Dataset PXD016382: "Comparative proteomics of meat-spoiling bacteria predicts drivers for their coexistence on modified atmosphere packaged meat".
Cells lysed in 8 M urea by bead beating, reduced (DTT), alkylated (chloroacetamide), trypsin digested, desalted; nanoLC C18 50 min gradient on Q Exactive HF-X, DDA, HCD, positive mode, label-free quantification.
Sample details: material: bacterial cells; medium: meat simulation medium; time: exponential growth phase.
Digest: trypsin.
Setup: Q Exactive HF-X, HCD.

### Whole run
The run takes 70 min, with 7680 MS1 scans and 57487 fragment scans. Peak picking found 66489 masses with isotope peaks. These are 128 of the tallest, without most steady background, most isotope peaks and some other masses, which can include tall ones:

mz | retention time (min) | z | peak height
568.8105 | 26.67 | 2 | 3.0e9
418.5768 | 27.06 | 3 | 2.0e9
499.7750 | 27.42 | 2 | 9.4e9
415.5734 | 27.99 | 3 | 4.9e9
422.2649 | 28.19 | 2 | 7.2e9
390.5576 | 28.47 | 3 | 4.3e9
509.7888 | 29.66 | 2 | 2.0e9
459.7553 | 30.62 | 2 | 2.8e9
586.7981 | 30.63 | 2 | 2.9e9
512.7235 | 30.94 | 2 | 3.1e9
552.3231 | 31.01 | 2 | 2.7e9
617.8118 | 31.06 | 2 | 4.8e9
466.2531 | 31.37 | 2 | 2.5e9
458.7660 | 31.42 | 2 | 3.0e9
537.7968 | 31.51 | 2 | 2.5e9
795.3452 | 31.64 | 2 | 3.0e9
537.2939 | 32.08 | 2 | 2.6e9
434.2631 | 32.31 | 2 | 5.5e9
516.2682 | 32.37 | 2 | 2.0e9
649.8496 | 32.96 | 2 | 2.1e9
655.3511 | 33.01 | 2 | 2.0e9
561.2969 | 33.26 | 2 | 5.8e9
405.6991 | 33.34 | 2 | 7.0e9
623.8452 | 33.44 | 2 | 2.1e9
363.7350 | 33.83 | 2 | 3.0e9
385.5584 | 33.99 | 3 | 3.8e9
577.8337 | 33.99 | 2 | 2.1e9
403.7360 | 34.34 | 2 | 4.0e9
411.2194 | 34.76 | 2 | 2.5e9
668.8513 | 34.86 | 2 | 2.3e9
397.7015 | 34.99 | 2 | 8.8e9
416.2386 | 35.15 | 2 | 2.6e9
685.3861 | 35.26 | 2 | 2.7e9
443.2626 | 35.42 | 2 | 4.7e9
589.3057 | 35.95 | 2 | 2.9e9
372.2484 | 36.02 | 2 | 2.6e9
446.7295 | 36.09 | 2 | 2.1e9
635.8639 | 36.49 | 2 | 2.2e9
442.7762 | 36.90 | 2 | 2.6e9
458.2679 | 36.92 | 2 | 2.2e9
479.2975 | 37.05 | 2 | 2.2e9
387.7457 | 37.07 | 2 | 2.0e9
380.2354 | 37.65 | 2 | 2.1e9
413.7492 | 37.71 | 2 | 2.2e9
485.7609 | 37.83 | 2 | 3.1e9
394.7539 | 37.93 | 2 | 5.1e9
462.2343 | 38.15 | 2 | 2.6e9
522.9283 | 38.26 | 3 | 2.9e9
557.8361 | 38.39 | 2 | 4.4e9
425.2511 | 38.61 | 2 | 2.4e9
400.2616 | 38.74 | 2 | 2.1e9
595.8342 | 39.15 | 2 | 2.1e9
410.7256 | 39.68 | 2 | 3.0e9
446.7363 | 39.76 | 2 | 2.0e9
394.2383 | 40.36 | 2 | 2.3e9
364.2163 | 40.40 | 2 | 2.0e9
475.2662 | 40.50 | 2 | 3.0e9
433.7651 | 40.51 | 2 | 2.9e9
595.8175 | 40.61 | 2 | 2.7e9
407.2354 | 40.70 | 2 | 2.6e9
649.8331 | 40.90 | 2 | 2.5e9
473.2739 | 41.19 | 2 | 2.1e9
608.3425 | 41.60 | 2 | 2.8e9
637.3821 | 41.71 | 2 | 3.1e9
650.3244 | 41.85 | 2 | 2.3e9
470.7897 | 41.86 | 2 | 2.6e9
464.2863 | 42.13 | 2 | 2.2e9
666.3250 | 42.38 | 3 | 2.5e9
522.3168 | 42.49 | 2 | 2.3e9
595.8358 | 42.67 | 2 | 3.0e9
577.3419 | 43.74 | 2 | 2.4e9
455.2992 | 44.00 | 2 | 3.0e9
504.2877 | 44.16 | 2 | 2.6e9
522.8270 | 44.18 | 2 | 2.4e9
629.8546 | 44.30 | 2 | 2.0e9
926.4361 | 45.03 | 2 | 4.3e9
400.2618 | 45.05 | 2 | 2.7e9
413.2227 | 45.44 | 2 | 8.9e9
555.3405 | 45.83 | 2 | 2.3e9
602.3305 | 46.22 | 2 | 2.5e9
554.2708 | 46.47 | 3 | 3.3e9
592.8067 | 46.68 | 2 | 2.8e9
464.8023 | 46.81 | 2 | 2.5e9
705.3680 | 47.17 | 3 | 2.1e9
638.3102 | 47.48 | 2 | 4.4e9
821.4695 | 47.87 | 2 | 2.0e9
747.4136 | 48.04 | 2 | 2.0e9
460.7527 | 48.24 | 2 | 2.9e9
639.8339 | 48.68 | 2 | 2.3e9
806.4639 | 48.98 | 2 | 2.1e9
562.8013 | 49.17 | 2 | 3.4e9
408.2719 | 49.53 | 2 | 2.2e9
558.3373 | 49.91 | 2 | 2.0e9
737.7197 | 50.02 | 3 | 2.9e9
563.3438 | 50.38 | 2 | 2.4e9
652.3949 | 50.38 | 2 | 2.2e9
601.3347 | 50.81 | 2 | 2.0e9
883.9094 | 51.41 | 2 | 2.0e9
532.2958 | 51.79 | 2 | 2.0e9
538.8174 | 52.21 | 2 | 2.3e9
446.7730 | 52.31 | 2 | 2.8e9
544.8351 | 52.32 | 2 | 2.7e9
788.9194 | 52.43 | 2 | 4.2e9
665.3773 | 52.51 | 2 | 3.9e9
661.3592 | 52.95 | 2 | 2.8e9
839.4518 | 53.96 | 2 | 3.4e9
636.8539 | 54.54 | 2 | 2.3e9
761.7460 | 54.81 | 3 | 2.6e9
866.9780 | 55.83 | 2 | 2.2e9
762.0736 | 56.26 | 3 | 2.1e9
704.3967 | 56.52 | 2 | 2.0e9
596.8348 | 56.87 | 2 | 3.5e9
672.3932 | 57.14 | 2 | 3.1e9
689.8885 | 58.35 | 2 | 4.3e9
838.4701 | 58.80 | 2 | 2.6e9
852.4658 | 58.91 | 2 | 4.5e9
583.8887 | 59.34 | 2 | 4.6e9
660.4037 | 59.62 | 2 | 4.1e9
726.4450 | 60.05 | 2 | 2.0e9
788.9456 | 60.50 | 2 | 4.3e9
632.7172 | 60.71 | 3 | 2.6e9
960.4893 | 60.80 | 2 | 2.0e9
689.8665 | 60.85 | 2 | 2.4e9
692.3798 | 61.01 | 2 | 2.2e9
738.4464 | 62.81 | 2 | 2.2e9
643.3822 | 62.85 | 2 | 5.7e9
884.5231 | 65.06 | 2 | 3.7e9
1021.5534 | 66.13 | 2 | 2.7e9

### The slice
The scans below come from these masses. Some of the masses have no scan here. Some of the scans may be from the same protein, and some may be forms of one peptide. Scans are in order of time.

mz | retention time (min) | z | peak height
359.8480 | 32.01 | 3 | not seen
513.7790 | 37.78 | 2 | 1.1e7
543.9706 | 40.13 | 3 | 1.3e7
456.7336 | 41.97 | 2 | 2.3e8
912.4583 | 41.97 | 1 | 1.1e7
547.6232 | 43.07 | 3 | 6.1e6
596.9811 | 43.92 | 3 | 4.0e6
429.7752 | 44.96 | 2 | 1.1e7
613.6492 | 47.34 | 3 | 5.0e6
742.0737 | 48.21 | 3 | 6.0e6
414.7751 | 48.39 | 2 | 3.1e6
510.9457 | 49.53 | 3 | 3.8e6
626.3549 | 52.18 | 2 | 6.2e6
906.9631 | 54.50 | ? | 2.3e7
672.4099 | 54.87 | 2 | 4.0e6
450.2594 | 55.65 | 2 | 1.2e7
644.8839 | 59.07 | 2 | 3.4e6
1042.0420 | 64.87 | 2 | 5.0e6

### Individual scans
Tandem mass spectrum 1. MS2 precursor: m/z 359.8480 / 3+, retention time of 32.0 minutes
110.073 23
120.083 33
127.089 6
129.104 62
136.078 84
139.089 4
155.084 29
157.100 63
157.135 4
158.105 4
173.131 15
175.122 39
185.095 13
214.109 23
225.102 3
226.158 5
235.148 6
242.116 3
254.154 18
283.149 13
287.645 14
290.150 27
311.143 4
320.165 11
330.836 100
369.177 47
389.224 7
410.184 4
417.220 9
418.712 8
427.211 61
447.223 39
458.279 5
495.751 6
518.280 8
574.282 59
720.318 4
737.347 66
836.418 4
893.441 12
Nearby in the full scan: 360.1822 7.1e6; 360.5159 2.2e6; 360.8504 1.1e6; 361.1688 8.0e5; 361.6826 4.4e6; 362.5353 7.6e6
Likeliest peptide: SPGVYFHDR
Posterior probability: 0.99
Fragment annotation:
  330.836 y8+++
  136.078 Y immonium
  737.347 y5+
  157.100 a2+
  427.211 y3+
  574.282 y4+
  369.177 y5++
  175.122 y1+
  447.223 y7++
  120.083 F immonium
  155.084 int. PG
  290.150 y2+
  110.073 H immonium
  214.109 y3++
  254.154 int. PGV
  287.645 y4++
  185.095 b2+
  283.149 int. YF-CO
  893.441 y7+
  320.165 int. GVY
  417.220 int. PGVY
  418.712 y6++
  127.089 int. PG-CO
  495.751 y8++
  836.418 y6+
  311.143 int. YF
  720.318 y5-NH3+
  158.105 a2+ isotope
  410.184 y3-NH3+
  242.116 b3+

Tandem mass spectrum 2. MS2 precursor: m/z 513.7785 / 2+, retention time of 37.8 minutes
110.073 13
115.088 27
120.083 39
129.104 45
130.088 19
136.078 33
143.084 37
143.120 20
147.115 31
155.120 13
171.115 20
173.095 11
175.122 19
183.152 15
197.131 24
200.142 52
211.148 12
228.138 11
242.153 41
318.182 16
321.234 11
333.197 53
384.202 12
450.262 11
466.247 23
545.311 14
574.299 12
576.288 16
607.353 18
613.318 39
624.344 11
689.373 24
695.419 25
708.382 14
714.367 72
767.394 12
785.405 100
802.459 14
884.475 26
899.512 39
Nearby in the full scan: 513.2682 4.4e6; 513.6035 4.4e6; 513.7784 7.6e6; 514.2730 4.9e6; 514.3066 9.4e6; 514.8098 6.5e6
Likeliest peptide: AAVATFYQR
Posterior probability: 0.99
Fragment annotation:
  785.405 y6+
  714.367 y5+
  242.153 b3+
  613.318 y4+
  120.083 F immonium
  143.084 b2+
  136.078 Y immonium
  115.088 a2+
  884.475 y7+
  466.247 y3+
  171.115 int. AV
  143.120 int. AV-CO
  175.122 y1+
  384.202 y6-H2O++
  767.394 y6-H2O+
  173.095 int. AT

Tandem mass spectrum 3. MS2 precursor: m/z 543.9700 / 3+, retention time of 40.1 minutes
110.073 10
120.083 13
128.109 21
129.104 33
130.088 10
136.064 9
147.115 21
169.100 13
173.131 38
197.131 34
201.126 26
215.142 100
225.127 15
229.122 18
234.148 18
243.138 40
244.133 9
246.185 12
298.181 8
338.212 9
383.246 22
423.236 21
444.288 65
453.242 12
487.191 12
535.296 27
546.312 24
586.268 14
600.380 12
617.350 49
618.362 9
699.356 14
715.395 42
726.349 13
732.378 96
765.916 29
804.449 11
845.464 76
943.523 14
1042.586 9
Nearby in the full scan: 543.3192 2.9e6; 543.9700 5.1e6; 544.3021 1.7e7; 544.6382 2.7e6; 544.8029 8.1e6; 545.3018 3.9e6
Likeliest peptide: none found

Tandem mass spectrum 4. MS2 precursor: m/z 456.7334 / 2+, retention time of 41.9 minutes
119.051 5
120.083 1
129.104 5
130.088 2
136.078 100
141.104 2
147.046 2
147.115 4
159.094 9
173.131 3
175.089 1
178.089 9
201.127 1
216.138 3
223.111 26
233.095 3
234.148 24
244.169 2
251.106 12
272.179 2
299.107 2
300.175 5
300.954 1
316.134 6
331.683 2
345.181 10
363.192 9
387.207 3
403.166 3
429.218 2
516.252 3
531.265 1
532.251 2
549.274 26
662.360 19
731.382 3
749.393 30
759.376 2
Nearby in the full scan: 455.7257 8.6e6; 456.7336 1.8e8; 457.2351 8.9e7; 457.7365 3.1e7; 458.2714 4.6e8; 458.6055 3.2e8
Likeliest peptide: YSIWESK
Posterior probability: 0.99
Fragment annotation:
  136.078 Y immonium
  749.393 y6+
  549.274 y4+
  223.111 a2+
  234.148 y2+
  662.360 y5+
  251.106 b2+
  345.181 y3-H2O+
  363.192 y3+
  159.094 W immonium
  316.134 int. WE
  129.104 y1-H2O+
  300.175 int. IW
  147.115 y1+
  216.138 y2-H2O+
  173.131 int. SI-CO
  516.252 int. SIWE
  403.166 int. WES
  387.207 int. SIW
  233.095 b2-H2O+
  731.382 y6-H2O+
  130.088 y1-NH3+
  272.179 int. IW-CO
  429.218 int. IWE
  331.683 y5++
  532.251 y4-NH3+
  531.265 y4-H2O+
  201.127 int. SI

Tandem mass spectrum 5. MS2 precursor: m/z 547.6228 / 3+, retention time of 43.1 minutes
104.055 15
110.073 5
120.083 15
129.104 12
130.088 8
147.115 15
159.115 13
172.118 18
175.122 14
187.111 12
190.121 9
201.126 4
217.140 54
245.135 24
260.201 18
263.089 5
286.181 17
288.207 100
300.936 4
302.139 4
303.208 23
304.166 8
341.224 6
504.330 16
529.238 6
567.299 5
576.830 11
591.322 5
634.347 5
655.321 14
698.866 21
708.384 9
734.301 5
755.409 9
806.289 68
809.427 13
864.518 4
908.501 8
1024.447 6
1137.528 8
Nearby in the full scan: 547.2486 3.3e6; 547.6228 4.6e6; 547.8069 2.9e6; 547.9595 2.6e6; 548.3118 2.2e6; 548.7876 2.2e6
Likeliest peptide: MIEDERPNPDAILK
Posterior probability: 0.90
Fragment annotation:
  217.140 a2+
  245.135 b2+
  698.866 y12++
  260.201 y2+
  147.115 y1+
  104.055 M immonium
  129.104 y1-H2O+
  576.830 y10++
  755.409 y13++
  130.088 y1-NH3+
  634.347 y11++

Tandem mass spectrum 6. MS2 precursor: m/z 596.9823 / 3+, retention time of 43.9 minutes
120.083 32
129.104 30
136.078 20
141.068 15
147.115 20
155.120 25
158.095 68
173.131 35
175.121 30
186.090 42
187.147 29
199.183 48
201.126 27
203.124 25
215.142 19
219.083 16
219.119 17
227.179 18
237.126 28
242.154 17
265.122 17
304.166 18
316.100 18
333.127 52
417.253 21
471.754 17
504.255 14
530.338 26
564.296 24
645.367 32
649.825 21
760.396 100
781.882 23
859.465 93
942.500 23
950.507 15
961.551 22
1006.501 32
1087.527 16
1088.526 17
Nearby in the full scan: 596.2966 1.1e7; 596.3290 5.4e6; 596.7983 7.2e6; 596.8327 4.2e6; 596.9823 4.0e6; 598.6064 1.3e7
Likeliest peptide: LLTYLDEEHIQGTEK
Posterior probability: 0.60
Fragment annotation:
  199.183 a2+
  781.882 y13++
  649.825 y11++
  147.115 y1+
  136.078 Y immonium
  227.179 b2+

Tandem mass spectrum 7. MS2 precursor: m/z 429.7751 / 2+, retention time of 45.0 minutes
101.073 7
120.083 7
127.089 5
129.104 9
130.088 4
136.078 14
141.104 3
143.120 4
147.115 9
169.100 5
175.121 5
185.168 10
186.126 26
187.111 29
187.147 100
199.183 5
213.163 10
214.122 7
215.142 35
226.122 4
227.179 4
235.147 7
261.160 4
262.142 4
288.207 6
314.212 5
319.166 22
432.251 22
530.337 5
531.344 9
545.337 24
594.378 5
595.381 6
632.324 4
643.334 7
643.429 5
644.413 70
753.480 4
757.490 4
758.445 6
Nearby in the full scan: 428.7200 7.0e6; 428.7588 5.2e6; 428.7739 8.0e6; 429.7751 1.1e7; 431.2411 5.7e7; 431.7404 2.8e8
Likeliest peptide: TLVLIGDK
Posterior probability: 0.99
Fragment annotation:
  187.147 a2+
  644.413 y6+
  215.142 b2+
  545.337 y5+
  319.166 y3+
  432.251 y4+
  185.168 int. LV-CO
  213.163 int. LV
  129.104 y1-H2O+
  147.115 y1+
  199.183 int. LI-CO
  314.212 b3+
  130.088 y1-NH3+
  262.142 y2+
  757.490 y7+
  227.179 int. LI

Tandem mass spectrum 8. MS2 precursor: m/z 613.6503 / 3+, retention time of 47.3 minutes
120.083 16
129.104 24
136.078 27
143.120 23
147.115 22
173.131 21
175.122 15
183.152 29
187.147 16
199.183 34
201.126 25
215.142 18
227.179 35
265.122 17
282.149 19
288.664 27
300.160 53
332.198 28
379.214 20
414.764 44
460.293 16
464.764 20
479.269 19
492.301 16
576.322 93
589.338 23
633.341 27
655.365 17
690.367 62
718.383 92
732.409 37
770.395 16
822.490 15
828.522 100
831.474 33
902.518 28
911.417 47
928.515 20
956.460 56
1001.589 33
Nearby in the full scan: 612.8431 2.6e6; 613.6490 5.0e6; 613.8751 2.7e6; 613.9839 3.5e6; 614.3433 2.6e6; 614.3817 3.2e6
Likeliest peptide: AADHIGMTNPIEEVSVR
Posterior probability: 0.90
Fragment annotation:
  718.383 y6+
  911.417 b9+
  831.474 y7+
  589.338 y5+
  928.515 y8+
  464.764 y8++
  460.293 y4+
  175.122 y1+
Apparently also in the isolation window: IIVAVVASNVSR (2+, m/z 614.38): b2+ 227.179, y6+ 633.341, y7+ 732.409, y9+ 902.518, y10+ 1001.589

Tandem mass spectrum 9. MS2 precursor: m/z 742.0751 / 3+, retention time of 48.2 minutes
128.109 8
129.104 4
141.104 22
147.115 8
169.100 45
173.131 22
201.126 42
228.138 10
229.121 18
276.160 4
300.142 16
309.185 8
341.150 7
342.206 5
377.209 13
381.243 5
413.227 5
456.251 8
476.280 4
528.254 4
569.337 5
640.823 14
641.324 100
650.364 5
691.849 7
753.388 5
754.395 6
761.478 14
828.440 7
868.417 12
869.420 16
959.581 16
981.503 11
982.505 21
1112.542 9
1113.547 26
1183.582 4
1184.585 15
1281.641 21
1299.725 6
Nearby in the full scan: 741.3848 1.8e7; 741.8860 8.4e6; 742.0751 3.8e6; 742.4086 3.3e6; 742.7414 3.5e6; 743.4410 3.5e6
Likeliest peptide: DIINLGQGNPDQPTPPHIVAK
Posterior probability: 0.90
Fragment annotation:
  201.126 a2+
  229.121 b2+
  959.581 y9+
  761.478 y7+
  456.251 b4+
  147.115 y1+
  828.440 y16++
  341.150 int. PDQ
  1299.725 y12+
  650.364 y12++
  381.243 y7++
  342.206 b3+
  569.337 b5+
  129.104 y1-H2O+
Apparently also in the isolation window: VTPAMLDNYVTEK (2+, m/z 740.88): y2+ 276.160, y3+ 377.209, y4+ 476.280, y6+ 753.388, y7+ 868.417, y8+ 981.503, y9+ 1112.542, y10+ 1183.582

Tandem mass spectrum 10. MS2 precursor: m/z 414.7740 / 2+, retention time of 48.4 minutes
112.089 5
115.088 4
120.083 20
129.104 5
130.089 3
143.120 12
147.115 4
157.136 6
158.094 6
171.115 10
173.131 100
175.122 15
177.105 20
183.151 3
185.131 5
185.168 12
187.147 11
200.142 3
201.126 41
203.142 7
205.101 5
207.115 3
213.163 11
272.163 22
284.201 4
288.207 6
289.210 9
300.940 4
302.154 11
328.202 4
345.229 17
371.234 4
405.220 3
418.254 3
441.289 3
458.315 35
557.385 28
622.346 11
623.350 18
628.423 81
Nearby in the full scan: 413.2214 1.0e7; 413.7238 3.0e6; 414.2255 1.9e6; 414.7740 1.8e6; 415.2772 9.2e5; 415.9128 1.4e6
Likeliest peptide: SLAVIGLR
Posterior probability: 0.99
Fragment annotation:
  173.131 a2+
  628.423 y6+
  201.126 b2+
  458.315 y4+
  557.385 y5+
  272.163 b3+
  345.229 y3+
  175.122 y1+
  185.168 int. VI-CO
  143.120 int. AV-CO
  213.163 int. VI
  171.115 int. AV
  158.094 y1-NH3+
  157.136 int. LA-CO
  288.207 y2+
  185.131 int. LA
  112.089 R-NH3 immonium
  284.201 int. LAV
  328.202 y3-NH3+
  371.234 b4+
  441.289 y4-NH3+

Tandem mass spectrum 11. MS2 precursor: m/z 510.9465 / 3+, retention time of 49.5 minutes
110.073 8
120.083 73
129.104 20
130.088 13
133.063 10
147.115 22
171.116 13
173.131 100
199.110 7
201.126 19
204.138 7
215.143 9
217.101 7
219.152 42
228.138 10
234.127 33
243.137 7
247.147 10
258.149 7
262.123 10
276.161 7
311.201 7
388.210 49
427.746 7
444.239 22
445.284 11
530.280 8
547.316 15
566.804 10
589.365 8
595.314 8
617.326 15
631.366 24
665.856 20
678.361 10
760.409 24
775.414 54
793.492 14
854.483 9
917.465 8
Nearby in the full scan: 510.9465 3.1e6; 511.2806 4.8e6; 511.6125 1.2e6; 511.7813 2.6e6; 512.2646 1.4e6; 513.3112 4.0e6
Likeliest peptide: SLPTFMHQSILEK
Posterior probability: 0.99
Fragment annotation:
  173.131 a2+
  120.083 F immonium
  444.239 y11+++
  147.115 y1+
  665.856 y11++
  129.104 y1-H2O+
  201.126 b2+
  617.326 y10++
  130.088 y1-NH3+
  171.116 int. PT-CO
  566.804 y9++
  215.143 int. LE-CO
  854.483 y7+
  110.073 H immonium
  589.365 y5+
  427.746 y7++
  276.161 y2+
  258.149 y2-H2O+
  199.110 int. PT
  243.137 int. LE

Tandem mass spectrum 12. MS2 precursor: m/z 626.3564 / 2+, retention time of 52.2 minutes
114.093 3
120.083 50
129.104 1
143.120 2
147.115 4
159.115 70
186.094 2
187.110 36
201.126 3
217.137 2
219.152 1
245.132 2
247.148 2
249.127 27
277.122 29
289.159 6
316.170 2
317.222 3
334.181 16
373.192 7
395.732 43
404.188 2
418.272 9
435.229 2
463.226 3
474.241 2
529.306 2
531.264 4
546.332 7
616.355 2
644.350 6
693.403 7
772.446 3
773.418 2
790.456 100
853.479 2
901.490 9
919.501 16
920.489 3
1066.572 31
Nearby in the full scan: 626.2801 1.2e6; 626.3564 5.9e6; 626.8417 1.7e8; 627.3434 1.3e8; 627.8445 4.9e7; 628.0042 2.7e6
Likeliest peptide: no confident match

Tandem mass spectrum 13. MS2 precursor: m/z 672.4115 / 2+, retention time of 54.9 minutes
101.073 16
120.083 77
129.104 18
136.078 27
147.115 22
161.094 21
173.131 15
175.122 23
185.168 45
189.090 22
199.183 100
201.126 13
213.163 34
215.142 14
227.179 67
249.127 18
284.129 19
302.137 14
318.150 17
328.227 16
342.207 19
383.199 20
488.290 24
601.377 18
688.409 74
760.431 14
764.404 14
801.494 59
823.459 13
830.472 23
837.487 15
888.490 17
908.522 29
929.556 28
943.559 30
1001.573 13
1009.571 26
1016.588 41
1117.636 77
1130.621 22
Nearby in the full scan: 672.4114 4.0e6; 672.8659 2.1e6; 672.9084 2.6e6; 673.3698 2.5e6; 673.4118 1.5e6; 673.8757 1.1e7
Likeliest peptide: LLTSQLSLALER
Posterior probability: 0.99
Fragment annotation:
  199.183 a2+
  1117.636 y10+
  688.409 y6+
  227.179 b2+
  801.494 y7+
  1016.588 y9+
  929.556 y8+
  488.290 y4+
  175.122 y1+
  189.090 int. TS
  161.094 int. TS-CO
  601.377 y5+
  101.073 Q immonium
  328.227 b3+
  173.131 int. LS-CO
  215.142 int. LT
  201.126 int. LS

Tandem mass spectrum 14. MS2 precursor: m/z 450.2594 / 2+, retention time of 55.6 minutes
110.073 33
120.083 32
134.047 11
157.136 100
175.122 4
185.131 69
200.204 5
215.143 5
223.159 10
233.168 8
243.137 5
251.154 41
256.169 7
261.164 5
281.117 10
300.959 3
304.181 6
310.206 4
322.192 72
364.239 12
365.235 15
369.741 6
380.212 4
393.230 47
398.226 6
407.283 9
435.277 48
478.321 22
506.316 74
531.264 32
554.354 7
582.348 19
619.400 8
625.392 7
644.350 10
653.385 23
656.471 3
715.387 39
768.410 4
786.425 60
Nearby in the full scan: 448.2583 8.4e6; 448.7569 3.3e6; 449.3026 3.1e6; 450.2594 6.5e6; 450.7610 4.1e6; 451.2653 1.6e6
Likeliest peptide: IAALHLFD
Posterior probability: 0.99
Fragment annotation:
  157.136 a2+
  506.316 b5+
  322.192 int. ALH
  185.131 b2+
  786.425 y7+
  435.277 int. ALHL
  393.230 int. AALH
  251.154 int. LH
  715.387 y6+
  110.073 H immonium
  120.083 F immonium
  531.264 y4+
  478.321 a5+
  364.239 int. LHL
  134.047 y1+
  644.350 y5+
  281.117 y2+
  223.159 int. LH-CO
  619.400 b6+
  233.168 int. LF-CO
  256.169 b3+
  398.226 int. HLF
  261.164 int. LF
  310.206 b6++
  768.410 y7-H2O+

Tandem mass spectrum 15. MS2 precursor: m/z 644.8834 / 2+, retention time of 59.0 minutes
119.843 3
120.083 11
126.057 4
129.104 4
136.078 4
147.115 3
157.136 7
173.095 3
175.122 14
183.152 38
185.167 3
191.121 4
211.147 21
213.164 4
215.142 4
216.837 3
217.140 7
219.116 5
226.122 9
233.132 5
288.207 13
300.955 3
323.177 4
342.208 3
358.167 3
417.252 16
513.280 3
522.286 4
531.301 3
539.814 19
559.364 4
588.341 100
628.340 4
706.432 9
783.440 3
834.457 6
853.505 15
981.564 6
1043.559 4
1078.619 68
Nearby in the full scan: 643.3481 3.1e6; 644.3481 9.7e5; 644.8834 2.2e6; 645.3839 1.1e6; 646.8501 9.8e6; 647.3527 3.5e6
Likeliest peptide: LPPQFFATLVR
Posterior probability: 0.99
Fragment annotation:
  588.341 y10++
  1078.619 y9+
  183.152 a2+
  211.147 b2+
  539.814 y9++
  853.505 y7+
  175.122 y1+
  120.083 F immonium
  226.122 int. PQ
  706.432 y6+
  981.564 y8+
  219.116 int. FA
  213.164 int. LV
  191.121 int. FA-CO
  559.364 y5+
  215.142 int. TL
  323.177 int. PPQ
  531.301 y9-NH3++
  173.095 int. AT
  185.167 int. LV-CO

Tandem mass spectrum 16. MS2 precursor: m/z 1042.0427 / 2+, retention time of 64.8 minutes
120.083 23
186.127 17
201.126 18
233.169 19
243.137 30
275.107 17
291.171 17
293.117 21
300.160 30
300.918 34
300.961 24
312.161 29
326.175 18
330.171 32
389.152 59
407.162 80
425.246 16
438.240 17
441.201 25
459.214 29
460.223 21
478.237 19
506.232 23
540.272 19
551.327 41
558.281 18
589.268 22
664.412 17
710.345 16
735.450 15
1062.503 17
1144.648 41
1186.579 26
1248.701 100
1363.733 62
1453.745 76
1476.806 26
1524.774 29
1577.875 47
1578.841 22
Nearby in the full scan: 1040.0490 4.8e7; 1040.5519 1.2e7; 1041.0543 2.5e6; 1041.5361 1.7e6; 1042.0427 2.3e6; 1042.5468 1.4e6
Likeliest peptide: EYNVTLDPTSEVAILFGSK
Posterior probability: 0.90
Fragment annotation:
  1248.701 y12+
  407.162 b3+
  1363.733 y13+
  389.152 b3-H2O+
  1577.875 y15+
  551.327 y5+
  330.171 int. TLD
  300.160 int. EVA
  312.161 int. TLD-H2O
  1476.806 y14+
  120.083 F immonium
  506.232 b4+
  589.268 b5-H2O+
  293.117 b2+
  478.237 a4+
  326.175 int. LDP
  201.126 int. VT
  291.171 y3+
  664.412 y6+
  275.107 b2-H2O+
  438.240 y4+
  735.450 y7+

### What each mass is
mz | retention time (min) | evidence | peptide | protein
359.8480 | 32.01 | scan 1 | SPGVYFHDR | rpoB
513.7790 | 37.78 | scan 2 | AAVATFYQR | Pyridoxal phosphate-dependent aminotransferase (A0A1D2LZ97)
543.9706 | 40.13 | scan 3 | unknown | -
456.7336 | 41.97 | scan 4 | YSIWESK | rpoB
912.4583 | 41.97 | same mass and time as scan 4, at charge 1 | YSIWESK | rpoB
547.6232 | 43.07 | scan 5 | MIEDERPNPDAILK | kdpD
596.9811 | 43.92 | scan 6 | LLTYLDEEHIQGTEK (uncertain) | kdpD, if the peptide is right
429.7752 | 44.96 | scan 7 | TLVLIGDK | Cys-tRNA(Pro)/Cys-tRNA(Cys) deacylase (A0A1D2LT20)
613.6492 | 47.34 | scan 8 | AADHIGMTNPIEEVSVR | kdpD
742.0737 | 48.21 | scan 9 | DIINLGQGNPDQPTPPHIVAK | Pyridoxal phosphate-dependent aminotransferase (A0A1D2LZ97)
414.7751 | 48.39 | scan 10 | SLAVIGLR | kdpD
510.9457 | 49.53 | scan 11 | SLPTFMHQSILEK | Cys-tRNA(Pro)/Cys-tRNA(Cys) deacylase (A0A1D2LT20)
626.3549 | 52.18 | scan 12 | unknown | -
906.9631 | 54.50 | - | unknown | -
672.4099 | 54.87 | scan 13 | LLTSQLSLALER | kdpD
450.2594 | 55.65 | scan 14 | IAALHLFD | Pyridoxal phosphate-dependent aminotransferase (A0A1D2LZ97)
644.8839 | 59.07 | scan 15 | LPPQFFATLVR | Pyridoxal phosphate-dependent aminotransferase (A0A1D2LZ97)
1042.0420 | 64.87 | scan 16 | EYNVTLDPTSEVAILFGSK | Pyridoxal phosphate-dependent aminotransferase (A0A1D2LZ97)

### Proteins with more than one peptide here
- Scans 1 and 4: 2 peptides of DNA-directed RNA polymerase subunit beta (rpoB, A0A1D2JV75). These scans cover residues 76-82 and 141-149 of its 1186 residues.
- Scans 2, 9, 14, 15 and 16: 5 peptides of Pyridoxal phosphate-dependent aminotransferase (CNY62_01705, A0A1D2LZ97). These scans cover residues 10-20, 31-51, 75-102 and 381-388 of its 388 residues.
- Scans 5, 8, 10 and 13: 4 peptides of histidine kinase (kdpD, A0A1D2KNF9). These scans cover residues 1-14, 227-243, 614-621 and 638-649 of its 895 residues. Scan 6 may belong here too.
- Scans 7 and 11: 2 peptides of Cys-tRNA(Pro)/Cys-tRNA(Cys) deacylase (CNY62_07370, A0A1D2LT20). These scans cover residues 51-58 and 113-125 of its 160 residues.